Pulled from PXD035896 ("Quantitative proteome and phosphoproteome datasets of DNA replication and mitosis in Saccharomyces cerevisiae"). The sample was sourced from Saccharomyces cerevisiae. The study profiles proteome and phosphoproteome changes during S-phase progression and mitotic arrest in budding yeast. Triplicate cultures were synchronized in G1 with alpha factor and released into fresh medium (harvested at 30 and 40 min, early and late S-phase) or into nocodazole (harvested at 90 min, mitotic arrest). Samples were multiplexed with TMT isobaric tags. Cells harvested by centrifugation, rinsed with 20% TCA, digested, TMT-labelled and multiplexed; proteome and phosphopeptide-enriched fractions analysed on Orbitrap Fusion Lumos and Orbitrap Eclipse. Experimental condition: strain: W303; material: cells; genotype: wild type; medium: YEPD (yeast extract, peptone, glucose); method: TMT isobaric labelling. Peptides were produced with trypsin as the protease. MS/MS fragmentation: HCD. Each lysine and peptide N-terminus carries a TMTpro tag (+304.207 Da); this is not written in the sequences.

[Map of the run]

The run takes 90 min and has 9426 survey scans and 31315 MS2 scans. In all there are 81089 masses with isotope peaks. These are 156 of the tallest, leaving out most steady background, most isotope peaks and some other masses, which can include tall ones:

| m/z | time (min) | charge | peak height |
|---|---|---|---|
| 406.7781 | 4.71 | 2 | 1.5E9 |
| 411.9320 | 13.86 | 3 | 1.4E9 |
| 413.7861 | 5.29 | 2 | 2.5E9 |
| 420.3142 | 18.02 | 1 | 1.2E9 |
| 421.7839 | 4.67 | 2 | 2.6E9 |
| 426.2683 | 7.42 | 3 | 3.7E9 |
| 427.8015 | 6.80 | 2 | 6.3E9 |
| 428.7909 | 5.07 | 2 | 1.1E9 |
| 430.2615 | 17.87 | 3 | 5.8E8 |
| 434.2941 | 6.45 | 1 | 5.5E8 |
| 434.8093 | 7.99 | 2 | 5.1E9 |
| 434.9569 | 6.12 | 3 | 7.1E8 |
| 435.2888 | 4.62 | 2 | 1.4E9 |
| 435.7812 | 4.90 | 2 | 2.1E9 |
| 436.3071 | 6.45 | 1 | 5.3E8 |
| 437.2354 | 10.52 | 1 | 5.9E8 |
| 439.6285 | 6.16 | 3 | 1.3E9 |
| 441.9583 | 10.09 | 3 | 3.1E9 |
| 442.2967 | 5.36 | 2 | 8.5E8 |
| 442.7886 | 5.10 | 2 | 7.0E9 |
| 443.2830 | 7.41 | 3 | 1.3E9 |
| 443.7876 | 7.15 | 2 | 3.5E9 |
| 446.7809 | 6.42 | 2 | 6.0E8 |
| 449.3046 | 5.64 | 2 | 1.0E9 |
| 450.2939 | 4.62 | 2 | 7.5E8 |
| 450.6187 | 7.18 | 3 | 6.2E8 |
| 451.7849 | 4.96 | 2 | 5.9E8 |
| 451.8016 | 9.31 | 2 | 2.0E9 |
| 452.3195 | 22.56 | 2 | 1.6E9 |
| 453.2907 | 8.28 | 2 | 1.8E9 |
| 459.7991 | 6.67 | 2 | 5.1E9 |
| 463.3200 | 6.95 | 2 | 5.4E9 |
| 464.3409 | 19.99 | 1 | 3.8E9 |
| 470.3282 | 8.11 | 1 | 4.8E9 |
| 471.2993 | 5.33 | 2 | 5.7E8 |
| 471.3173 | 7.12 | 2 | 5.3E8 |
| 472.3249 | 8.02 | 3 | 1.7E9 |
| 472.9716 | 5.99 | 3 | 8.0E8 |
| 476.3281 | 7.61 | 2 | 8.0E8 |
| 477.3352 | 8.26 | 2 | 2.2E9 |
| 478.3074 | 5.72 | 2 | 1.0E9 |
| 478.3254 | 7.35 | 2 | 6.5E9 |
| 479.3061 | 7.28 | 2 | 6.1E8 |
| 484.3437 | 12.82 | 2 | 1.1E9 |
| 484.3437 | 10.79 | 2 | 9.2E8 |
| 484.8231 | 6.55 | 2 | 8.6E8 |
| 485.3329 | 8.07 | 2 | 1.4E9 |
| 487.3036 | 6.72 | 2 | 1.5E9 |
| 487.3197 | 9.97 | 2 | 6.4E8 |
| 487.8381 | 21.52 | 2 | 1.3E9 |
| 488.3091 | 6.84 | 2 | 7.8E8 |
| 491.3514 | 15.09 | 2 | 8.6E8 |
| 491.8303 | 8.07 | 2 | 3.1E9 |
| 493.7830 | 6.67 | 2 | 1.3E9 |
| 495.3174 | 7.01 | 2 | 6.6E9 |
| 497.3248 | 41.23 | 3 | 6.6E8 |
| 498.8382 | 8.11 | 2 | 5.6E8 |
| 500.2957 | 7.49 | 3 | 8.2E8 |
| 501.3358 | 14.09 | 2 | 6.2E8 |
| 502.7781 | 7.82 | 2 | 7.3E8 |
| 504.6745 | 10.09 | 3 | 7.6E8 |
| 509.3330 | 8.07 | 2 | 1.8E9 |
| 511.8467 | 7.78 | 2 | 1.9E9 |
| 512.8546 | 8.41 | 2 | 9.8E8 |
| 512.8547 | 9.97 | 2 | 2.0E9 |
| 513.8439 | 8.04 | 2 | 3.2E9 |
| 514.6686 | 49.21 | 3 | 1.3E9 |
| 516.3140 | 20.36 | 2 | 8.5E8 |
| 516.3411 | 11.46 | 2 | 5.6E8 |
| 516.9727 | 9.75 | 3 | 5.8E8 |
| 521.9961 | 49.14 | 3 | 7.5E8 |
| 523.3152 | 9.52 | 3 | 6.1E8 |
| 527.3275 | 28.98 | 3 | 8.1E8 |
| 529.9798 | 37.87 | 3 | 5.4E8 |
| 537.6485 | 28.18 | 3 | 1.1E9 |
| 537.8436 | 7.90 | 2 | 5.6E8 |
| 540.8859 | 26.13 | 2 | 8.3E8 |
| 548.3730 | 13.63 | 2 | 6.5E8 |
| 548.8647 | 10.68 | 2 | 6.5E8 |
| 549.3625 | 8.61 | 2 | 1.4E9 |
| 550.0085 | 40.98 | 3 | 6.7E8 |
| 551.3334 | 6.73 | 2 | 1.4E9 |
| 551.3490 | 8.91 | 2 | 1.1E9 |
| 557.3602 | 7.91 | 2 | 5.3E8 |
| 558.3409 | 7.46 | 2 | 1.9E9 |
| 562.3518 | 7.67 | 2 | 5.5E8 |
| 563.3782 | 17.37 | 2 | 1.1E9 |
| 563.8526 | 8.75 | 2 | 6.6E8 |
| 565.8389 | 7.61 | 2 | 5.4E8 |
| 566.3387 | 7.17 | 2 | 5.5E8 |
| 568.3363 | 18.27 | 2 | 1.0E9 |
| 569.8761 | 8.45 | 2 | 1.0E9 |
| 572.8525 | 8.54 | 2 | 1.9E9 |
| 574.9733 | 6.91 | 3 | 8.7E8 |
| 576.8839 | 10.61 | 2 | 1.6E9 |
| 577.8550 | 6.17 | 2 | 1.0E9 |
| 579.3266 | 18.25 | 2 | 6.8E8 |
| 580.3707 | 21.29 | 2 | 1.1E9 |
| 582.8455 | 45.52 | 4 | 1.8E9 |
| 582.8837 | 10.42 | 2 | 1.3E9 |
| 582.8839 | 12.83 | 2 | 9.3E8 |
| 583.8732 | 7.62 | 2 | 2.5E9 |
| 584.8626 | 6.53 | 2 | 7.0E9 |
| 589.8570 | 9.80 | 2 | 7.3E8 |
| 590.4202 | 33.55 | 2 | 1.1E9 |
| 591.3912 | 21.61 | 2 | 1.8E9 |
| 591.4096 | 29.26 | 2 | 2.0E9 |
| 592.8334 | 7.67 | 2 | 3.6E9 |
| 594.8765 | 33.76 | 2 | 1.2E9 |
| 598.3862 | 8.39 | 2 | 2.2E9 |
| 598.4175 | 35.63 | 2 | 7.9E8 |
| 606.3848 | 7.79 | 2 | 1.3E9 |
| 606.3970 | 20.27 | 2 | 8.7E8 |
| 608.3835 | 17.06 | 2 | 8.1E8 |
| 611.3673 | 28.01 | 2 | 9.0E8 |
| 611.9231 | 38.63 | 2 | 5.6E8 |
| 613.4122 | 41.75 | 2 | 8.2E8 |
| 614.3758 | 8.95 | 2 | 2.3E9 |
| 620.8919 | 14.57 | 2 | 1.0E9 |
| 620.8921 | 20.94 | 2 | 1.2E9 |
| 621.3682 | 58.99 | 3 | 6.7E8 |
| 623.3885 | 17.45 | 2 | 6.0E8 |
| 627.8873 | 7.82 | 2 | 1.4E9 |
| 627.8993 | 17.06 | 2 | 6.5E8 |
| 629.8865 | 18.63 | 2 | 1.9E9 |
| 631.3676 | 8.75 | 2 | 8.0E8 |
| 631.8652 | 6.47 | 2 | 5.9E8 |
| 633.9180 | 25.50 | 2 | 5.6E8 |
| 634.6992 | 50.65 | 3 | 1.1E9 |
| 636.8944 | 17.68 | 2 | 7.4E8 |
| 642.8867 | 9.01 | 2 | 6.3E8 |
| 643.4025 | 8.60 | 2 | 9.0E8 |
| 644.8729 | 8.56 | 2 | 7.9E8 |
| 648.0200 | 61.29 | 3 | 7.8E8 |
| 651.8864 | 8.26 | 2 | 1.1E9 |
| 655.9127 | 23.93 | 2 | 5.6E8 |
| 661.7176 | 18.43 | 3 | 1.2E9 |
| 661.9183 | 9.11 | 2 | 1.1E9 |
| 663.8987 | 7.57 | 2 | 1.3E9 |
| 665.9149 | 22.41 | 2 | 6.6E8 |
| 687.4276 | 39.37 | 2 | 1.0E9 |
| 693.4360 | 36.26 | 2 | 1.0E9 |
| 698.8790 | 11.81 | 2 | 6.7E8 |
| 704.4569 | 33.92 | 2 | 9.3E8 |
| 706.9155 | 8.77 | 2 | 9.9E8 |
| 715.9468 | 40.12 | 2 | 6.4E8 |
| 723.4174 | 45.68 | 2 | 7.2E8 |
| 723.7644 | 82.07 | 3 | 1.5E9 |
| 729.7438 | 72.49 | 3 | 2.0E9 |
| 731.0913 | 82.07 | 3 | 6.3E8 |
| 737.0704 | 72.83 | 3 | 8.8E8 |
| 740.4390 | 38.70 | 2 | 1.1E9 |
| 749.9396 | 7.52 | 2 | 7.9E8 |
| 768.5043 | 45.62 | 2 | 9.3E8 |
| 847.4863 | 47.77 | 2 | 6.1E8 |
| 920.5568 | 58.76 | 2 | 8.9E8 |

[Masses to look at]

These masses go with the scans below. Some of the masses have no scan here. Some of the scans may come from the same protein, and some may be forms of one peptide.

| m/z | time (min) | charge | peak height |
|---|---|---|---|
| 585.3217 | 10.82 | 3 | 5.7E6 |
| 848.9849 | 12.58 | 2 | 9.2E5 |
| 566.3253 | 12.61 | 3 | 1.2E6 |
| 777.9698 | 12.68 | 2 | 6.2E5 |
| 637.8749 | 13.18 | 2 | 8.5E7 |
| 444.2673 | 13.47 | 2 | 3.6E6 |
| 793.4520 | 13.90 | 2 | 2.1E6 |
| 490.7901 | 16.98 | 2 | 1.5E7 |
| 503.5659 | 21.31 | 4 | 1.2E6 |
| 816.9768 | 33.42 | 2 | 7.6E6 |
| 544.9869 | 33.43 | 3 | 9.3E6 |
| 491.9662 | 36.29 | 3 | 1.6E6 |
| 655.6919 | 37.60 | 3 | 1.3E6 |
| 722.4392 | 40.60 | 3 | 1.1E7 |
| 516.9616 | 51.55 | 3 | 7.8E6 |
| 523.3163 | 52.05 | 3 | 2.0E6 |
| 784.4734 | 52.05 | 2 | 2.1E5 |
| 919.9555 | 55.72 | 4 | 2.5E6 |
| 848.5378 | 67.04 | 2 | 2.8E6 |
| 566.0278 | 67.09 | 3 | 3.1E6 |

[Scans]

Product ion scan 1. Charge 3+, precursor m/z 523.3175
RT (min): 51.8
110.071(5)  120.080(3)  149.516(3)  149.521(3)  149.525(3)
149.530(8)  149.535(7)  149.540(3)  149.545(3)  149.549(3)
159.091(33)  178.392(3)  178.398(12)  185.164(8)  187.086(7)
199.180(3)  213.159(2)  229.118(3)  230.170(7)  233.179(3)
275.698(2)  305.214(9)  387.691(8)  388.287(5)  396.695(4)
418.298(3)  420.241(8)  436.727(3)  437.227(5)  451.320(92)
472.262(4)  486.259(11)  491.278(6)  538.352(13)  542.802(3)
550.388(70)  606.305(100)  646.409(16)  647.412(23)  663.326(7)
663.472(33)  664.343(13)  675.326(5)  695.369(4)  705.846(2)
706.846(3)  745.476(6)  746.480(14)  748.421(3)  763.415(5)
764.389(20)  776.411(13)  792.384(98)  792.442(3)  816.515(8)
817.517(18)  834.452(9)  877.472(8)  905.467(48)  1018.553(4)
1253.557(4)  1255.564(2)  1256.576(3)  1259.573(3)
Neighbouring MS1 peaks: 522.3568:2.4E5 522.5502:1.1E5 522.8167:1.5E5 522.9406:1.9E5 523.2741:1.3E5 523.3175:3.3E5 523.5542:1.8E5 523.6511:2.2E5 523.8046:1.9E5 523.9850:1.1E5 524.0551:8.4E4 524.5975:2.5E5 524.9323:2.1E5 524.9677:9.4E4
Proposed peptide: DADWLLVK
Assignment confidence: high
Other possibilities: none close
Protein: Actin cytoskeleton-regulatory complex protein SLA1 (SLA1, P32790)
Fragment ions: 159.091 Imm-W, 185.164 int LV-CO, 213.159 int LV, 275.698 y2++, 305.214 intact tag, 420.241 b1, 451.320 y1, 491.278 b2, 550.388 y2, 606.305 b3, 663.472 y3, 764.389 a4, 792.384 b4, 877.472 a5, 905.467 b5, 1018.553 b6

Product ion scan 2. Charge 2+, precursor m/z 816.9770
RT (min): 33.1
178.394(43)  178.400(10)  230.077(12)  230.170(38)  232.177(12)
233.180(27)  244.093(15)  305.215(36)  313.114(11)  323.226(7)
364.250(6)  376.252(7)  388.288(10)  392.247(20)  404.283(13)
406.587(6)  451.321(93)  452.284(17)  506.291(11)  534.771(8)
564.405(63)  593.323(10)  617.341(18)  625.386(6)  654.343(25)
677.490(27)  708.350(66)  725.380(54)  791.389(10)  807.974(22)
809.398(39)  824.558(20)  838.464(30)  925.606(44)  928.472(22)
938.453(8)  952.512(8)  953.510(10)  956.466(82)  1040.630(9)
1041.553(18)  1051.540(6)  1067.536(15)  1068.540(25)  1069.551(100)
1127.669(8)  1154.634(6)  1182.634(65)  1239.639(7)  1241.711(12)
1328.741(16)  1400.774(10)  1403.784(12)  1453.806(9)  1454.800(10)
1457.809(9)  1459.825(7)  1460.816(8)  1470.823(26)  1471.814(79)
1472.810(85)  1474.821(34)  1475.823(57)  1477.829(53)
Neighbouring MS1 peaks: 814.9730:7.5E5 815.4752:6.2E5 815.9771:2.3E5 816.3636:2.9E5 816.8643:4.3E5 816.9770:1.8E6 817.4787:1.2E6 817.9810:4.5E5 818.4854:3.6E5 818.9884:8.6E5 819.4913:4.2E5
Proposed peptide: SNSDTFLLK
Assignment confidence: high
Other possibilities: none close
Protein: ATP-dependent RNA helicase MAK5 (MAK5, P38112)
Fragment ions: 305.215 intact tag, 364.250 a1, 392.247 b1, 451.321 y1, 506.291 b2, 564.405 y2, 593.323 b3, 677.490 y3, 708.350 b4, 791.389 b5-H2O, 807.974 precursor-H2O++, 809.398 b5, 824.558 y4, 925.606 y5, 928.472 a6, 938.453 b6-H2O, 956.466 b6, 1040.630 y6, 1041.553 a7, 1051.540 b7-H2O, 1069.551 b7, 1127.669 y7, 1154.634 a8, 1182.634 b8, 1241.711 y8

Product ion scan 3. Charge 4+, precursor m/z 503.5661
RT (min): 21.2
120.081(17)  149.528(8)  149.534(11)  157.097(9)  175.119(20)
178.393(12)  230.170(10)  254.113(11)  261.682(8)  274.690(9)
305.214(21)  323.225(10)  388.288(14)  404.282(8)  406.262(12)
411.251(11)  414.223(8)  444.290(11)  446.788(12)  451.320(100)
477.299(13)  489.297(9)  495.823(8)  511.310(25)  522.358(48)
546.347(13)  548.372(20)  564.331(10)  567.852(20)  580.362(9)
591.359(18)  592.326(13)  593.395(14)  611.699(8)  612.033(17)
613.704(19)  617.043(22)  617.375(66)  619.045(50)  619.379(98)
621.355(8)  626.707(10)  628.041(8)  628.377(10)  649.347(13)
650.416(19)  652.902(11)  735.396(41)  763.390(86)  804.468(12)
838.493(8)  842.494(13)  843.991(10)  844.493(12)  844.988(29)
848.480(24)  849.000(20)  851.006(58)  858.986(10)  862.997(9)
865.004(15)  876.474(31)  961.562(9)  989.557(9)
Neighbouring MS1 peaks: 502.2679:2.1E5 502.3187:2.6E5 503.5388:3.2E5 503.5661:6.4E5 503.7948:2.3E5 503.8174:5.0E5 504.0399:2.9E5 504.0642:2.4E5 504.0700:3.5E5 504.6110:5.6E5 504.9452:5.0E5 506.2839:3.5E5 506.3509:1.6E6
Proposed peptide: RFVNVTLVNGKR
Assignment confidence: high
Other possibilities: none close
Protein: Small ribosomal subunit protein eS30A (RPS30A, P0CX33)
Fragment ions: 120.081 Imm-F, 175.119 y1, 305.214 intact tag, 411.251 b4++, 495.823 y6++, 511.310 b6++, 546.347 y7++, 567.852 b7++, 591.359 b2-NH3, 652.902 y9++, 804.468 b4-NH3

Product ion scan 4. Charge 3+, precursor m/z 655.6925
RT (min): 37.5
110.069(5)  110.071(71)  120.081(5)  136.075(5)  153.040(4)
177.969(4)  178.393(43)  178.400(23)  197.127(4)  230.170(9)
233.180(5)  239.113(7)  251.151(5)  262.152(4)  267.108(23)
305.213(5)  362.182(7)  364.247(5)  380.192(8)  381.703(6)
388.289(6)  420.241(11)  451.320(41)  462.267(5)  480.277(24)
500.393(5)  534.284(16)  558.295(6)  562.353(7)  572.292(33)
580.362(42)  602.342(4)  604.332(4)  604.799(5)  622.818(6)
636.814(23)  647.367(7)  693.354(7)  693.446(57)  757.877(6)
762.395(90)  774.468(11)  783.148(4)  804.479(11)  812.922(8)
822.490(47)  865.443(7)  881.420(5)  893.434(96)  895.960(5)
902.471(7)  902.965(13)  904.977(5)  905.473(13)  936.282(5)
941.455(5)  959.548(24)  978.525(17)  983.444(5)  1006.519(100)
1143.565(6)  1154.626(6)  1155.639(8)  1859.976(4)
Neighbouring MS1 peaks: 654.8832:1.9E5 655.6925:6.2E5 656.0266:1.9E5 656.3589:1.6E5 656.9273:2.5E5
Proposed peptide: DNLDMLHEIEK
Assignment confidence: high
Other possibilities: none close
Protein: Uncharacterized protein YOL036W (YOL036W, Q08206)
Fragment ions: 110.071 Imm-H, 239.113 int HE-CO, 251.151 int LH, 267.108 int HE, 305.213 intact tag, 362.182 int LHE-H2O, 380.192 int LHE, 420.241 b1, 451.320 y1, 480.277 y5++, 534.284 b2, 562.353 y2-H2O, 572.292 b7++, 580.362 y2, 602.342 y7++, 636.814 b8++, 647.367 b3, 693.354 b9++, 693.446 y3, 757.877 b10++, 762.395 b4, 804.479 y4-H2O, 822.490 y4, 865.443 a5, 893.434 b5, 959.548 y5, 978.525 a6, 1006.519 b6

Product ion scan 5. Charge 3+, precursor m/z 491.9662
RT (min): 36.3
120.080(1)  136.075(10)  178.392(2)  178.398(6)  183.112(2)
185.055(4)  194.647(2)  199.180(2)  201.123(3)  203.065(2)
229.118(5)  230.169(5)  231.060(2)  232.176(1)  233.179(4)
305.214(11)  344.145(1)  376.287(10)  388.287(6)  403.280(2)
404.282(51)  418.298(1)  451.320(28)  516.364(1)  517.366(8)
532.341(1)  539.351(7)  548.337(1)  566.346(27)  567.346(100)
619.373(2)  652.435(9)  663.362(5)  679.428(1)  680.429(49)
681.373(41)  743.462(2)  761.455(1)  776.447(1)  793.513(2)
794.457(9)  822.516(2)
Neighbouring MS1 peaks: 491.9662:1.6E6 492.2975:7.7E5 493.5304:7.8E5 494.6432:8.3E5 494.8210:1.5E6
Proposed peptide: VYILDDK
Assignment confidence: fairly high
Other possibilities: none close
Protein: Actin cytoskeleton-regulatory complex protein SLA1 (SLA1, P32790)
Fragment ions: 136.075 Imm-Y, 201.123 int LD-CO, 203.065 int DD-CO, 229.118 int LD, 231.060 int DD, 305.214 intact tag, 344.145 int LDD, 376.287 a1, 404.282 b1, 451.320 y1, 539.351 a2, 548.337 y2-H2O, 566.346 y2, 567.346 b2, 652.435 a3, 663.362 y3-H2O, 680.429 b3, 681.373 y3, 776.447 y4-H2O, 793.513 b4, 794.457 y4

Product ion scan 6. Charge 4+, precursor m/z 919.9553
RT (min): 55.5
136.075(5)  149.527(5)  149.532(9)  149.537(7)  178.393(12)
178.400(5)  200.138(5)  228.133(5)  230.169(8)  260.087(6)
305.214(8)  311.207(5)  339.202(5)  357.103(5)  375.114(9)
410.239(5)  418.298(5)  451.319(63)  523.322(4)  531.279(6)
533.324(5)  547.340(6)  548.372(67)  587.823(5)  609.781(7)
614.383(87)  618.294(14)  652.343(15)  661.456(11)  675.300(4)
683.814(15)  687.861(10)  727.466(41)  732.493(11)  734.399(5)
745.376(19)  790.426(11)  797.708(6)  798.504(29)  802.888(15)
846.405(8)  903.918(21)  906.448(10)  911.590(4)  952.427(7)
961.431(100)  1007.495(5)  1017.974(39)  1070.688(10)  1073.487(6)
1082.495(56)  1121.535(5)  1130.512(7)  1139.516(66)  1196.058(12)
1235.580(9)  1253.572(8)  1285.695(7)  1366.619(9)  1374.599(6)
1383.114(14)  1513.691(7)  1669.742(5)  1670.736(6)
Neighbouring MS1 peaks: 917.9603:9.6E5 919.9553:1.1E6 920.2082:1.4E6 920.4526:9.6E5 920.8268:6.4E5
Proposed peptide: LEGADDRLEADDSDDLENIDSGDLALYK with an M+1 precursor
Assignment confidence: high
Other possibilities: none close
Protein: Translation machinery-associated protein 17 (TMA17, Q12513)
Fragment ions: 136.075 Imm-Y, 200.138 int NI-CO, 228.133 int NI, 260.087 int DSG, 305.214 intact tag, 375.114 int DSGD, 418.298 b1, 451.319 y1, 531.279 b7++, 547.340 b2, 587.823 b8++, 614.383 y2, 652.343 b9++, 687.861 b10++, 727.466 y3, 745.376 b11++, 790.426 b5, 798.504 y4, 802.888 b12++, 846.405 b13++, 903.918 b14++, 911.590 y5, 952.427 b15-H2O++, 961.431 b15++, 1017.974 b16++, 1073.487 b17-H2O++, 1082.495 b17++, 1130.512 b18-H2O++, 1139.516 b18++, 1196.058 b19++, 1253.572 b20++, 1285.695 y9, 1374.599 b23-NH3++, 1383.114 b23++

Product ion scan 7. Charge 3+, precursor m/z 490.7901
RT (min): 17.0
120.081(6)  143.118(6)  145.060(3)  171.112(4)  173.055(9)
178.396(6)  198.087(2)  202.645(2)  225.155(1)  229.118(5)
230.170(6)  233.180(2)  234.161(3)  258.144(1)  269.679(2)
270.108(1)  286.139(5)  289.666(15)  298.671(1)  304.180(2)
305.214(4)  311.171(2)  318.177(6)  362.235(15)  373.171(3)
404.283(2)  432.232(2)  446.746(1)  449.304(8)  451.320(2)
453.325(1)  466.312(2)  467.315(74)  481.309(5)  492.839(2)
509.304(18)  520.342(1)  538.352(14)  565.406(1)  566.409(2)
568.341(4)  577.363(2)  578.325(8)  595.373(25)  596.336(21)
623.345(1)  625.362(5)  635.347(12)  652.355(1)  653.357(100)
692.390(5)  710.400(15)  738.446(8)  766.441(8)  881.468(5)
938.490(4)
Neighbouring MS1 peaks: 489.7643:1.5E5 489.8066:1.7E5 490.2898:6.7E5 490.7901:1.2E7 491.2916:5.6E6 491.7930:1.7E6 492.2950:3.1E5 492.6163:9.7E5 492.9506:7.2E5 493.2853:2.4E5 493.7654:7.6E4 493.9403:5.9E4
Proposed peptide: unidentified

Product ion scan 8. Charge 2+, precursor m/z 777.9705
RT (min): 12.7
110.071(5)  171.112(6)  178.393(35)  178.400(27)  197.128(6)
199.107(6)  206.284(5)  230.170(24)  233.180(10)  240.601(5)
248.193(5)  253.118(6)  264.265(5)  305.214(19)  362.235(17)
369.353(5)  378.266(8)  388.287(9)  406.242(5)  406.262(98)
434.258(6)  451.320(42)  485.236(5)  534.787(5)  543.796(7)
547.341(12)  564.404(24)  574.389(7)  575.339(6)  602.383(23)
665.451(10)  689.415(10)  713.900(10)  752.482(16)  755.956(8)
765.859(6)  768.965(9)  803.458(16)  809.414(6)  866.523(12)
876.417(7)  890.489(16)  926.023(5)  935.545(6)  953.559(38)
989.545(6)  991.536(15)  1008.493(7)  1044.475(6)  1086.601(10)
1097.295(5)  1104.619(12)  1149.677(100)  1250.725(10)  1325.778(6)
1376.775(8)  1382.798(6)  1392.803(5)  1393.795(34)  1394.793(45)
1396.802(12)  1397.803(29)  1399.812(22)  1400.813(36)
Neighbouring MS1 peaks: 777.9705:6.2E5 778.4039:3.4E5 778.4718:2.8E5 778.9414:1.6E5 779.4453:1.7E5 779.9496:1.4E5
Proposed peptide: TPVSNSTLK
Assignment confidence: high
Other possibilities: none close
Protein: Uncharacterized protein YOL036W (YOL036W, Q08206)
Fragment ions: 197.128 int PV, 305.214 intact tag, 378.266 a1, 406.262 b1, 451.320 y1, 485.236 int PVSNS, 564.404 y2, 574.389 a3, 575.339 y8++, 602.383 b3, 665.451 y3, 689.415 b4, 752.482 y4, 768.965 precursor-H2O++, 803.458 b5, 866.523 y5, 890.489 b6, 935.545 y6-H2O, 953.559 y6, 991.536 b7, 1086.601 b8-H2O, 1104.619 b8, 1149.677 y8

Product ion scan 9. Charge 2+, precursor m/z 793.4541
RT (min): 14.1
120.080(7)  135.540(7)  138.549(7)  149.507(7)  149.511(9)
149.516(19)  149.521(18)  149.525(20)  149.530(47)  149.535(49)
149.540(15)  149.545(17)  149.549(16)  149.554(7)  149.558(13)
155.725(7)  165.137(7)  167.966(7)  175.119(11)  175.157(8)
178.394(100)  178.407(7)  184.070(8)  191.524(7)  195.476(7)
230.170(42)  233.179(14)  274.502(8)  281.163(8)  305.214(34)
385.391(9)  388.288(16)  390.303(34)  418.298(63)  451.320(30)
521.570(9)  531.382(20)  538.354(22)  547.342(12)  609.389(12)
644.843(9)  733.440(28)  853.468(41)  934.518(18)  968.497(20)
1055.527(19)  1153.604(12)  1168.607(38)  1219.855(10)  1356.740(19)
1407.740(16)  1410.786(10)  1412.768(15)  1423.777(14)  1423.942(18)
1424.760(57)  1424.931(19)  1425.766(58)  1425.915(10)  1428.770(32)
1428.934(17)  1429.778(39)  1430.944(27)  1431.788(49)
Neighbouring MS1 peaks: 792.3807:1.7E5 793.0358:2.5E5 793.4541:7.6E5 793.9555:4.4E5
Proposed peptide: ILSDSNNSK
Assignment confidence: fairly high
Other possibilities: none close
Protein: Uncharacterized protein YOL036W (YOL036W, Q08206)
Fragment ions: 305.214 intact tag, 390.303 a1, 418.298 b1, 451.320 y1, 531.382 b2, 538.354 y2, 733.440 b4, 853.468 y5, 934.518 b6, 968.497 y6, 1055.527 y7, 1168.607 y8

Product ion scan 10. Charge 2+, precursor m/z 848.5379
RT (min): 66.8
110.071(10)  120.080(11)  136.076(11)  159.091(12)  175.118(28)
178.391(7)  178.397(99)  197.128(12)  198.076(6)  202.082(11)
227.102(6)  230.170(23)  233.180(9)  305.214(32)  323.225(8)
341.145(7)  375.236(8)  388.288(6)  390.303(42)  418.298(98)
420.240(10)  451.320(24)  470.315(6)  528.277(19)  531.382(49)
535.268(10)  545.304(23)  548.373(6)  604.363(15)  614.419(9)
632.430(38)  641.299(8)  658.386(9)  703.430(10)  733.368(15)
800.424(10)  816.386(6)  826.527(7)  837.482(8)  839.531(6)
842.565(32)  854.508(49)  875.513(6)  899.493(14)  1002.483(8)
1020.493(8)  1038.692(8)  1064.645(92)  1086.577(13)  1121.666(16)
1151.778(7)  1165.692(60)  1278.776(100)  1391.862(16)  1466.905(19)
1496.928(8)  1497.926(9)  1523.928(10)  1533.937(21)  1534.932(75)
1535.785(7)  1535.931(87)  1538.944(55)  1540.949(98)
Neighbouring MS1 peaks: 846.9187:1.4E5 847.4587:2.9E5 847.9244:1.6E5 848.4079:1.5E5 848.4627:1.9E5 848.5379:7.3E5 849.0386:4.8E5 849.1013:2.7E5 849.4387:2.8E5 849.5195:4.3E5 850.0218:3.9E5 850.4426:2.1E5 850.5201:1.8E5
Proposed peptide: IITPIPVLPSSVR
Assignment confidence: high
Other possibilities: none close
Protein: Uncharacterized protein YOL036W (YOL036W, Q08206)
Fragment ions: 175.118 y1, 197.128 int PV, 305.214 intact tag, 390.303 a1, 418.298 b1, 528.277 y5-NH3, 531.382 b2, 545.304 y5, 614.419 b3-H2O, 632.430 b3, 658.386 y6, 837.482 y8-NH3, 839.531 precursor-H2O++, 842.565 b5, 854.508 y8, 1038.692 b7, 1064.645 y10, 1151.778 b8, 1165.692 y11, 1278.776 y12

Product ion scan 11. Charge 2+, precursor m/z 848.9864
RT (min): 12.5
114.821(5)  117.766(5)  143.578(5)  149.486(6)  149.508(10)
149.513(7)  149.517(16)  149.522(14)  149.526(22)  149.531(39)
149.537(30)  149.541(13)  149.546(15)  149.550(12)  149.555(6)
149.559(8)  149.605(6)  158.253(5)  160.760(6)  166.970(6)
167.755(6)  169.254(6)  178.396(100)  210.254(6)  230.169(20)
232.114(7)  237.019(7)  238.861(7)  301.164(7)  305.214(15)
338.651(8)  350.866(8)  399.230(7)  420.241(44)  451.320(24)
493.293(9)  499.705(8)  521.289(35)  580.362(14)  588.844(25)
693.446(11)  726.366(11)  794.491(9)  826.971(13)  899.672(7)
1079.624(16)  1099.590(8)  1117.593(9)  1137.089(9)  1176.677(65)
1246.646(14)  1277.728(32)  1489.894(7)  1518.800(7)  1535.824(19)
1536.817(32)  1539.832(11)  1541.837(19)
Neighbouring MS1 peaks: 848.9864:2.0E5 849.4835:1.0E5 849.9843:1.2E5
Proposed peptide: DTPPSTTIEK
Assignment confidence: high
Other possibilities: none close
Protein: Autophagy-related protein 27 (ATG27, P46989)
Fragment ions: 305.214 intact tag, 420.241 b1, 451.320 y1, 493.293 a2, 521.289 b2, 580.362 y2, 588.844 y8++, 693.446 y3, 794.491 y4, 1079.624 y7, 1099.590 b8-H2O, 1176.677 y8, 1246.646 b9, 1277.728 y9

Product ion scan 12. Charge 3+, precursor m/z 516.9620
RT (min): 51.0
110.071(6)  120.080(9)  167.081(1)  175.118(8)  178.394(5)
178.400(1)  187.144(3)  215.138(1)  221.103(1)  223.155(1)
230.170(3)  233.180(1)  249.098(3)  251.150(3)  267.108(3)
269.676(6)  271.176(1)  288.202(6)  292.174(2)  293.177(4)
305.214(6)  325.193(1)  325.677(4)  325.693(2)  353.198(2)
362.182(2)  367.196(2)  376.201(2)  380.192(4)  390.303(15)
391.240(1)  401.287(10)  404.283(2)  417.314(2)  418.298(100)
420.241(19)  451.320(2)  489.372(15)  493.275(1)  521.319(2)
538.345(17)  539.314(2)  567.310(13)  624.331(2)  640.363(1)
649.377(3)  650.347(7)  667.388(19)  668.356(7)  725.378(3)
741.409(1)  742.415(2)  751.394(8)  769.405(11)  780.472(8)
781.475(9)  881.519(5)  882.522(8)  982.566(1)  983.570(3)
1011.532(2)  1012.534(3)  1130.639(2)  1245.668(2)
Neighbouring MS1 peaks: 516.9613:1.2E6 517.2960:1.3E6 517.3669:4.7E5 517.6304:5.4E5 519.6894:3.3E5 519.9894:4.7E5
Proposed peptide: DFTTIEHLLR
Assignment confidence: high
Other possibilities: none close
Protein: Succinate dehydrogenase assembly factor 1, mitochondrial (SDH6, Q3E785)
Fragment ions: 110.071 Imm-H, 120.080 Imm-F, 175.118 y1, 187.144 int TI-CO, 215.138 int TI, 223.155 int HL-CO, 249.098 int EH-H2O, 251.150 int HL, 267.108 int EH, 269.676 y4++, 271.176 y2-NH3, 288.202 y2, 305.214 intact tag, 325.193 y5-H2O++, 362.182 int IEH-H2O, 380.192 int IEH, 401.287 y3, 420.241 b1, 493.275 int IEHL, 521.319 y4-NH3, 538.345 y4, 539.314 a2, 567.310 b2, 640.363 a3, 649.377 y5-H2O, 650.347 b3-H2O, 667.388 y5, 668.356 b3, 741.409 a4, 751.394 b4-H2O, 769.405 b4, 780.472 y6, 881.519 y7, 982.566 y8, 1011.532 b6

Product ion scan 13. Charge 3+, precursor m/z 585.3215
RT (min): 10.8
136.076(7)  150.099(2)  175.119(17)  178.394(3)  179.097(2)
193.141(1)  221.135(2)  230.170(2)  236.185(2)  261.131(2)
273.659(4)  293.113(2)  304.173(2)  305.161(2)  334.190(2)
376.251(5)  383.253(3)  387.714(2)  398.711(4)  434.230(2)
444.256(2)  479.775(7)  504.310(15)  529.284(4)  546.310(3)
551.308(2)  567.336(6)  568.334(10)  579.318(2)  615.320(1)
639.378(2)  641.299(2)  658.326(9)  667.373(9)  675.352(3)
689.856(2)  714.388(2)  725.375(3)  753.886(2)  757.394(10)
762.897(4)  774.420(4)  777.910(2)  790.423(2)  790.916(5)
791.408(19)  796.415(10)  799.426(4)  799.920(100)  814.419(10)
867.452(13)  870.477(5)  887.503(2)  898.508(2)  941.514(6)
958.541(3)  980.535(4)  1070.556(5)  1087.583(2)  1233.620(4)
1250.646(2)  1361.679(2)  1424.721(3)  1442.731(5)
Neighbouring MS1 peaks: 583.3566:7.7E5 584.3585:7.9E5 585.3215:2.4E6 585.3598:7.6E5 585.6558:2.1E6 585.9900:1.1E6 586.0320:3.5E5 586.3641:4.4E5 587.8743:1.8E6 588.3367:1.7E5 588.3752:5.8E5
Proposed peptide: AQYEALVETNRR
Assignment confidence: high
Other possibilities: none close
Fragment ions: 136.076 Imm-Y, 175.119 y1, 273.659 y4++, 293.113 int YE, 376.251 b1, 387.714 y6++, 444.256 y7++, 479.775 y8++, 504.310 b2, 529.284 y4-NH3, 546.310 y4, 579.318 precursor-H2O+++, 639.378 a3, 658.326 y5-NH3, 667.373 b3, 675.352 y5, 689.856 y11++, 757.394 y6-NH3, 774.420 y6, 790.423 b11++, 796.415 b4, 867.452 b5, 870.477 y7-NH3, 887.503 y7, 941.514 y8-NH3, 958.541 y8, 980.535 b6, 1070.556 y9-NH3, 1087.583 y9, 1233.620 y10-NH3, 1250.646 y10, 1361.679 y11-NH3

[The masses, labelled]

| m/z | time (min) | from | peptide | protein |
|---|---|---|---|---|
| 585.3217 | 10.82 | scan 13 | AQYEALVETNRR | - |
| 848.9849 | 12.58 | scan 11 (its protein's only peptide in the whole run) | DTPPSTTIEK | ATG27 (rests on one peptide) |
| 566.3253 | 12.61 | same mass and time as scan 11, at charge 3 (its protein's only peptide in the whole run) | DTPPSTTIEK | ATG27 (rests on one peptide) |
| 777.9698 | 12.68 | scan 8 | TPVSNSTLK | YOL036W |
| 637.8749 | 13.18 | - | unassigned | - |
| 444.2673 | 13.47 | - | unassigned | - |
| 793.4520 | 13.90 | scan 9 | ILSDSNNSK | YOL036W |
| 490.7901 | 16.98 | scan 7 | unassigned | - |
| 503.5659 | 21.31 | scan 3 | RFVNVTLVNGKR | RPS30A |
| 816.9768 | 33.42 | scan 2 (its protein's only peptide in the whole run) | SNSDTFLLK | MAK5 (rests on one peptide) |
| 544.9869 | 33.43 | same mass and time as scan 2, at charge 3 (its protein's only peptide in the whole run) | SNSDTFLLK | MAK5 (rests on one peptide) |
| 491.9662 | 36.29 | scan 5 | VYILDDK | SLA1 |
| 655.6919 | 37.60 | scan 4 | DNLDMLHEIEK | YOL036W |
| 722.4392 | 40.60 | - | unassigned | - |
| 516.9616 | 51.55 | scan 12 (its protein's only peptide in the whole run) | DFTTIEHLLR | SDH6 (rests on one peptide) |
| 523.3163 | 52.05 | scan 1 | DADWLLVK | SLA1 |
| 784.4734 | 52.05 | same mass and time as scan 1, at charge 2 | DADWLLVK | SLA1 |
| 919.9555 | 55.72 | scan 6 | LEGADDRLEADDSDDLENIDSGDLALYK with an M+1 precursor | TMA17 |
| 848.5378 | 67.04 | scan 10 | IITPIPVLPSSVR | YOL036W |
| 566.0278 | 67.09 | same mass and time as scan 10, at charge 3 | IITPIPVLPSSVR | YOL036W |

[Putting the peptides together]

- Scans 1 and 5: 2 peptides of Actin cytoskeleton-regulatory complex protein SLA1 (SLA1, P32790). These scans cover residues 105-112 and 380-386 of its 1244 residues.
- Scans 4, 8, 9 and 10: 4 peptides of Uncharacterized protein YOL036W (YOL036W, Q08206). These scans cover residues 88-98, 244-252, 287-299 and 533-541 of its 761 residues.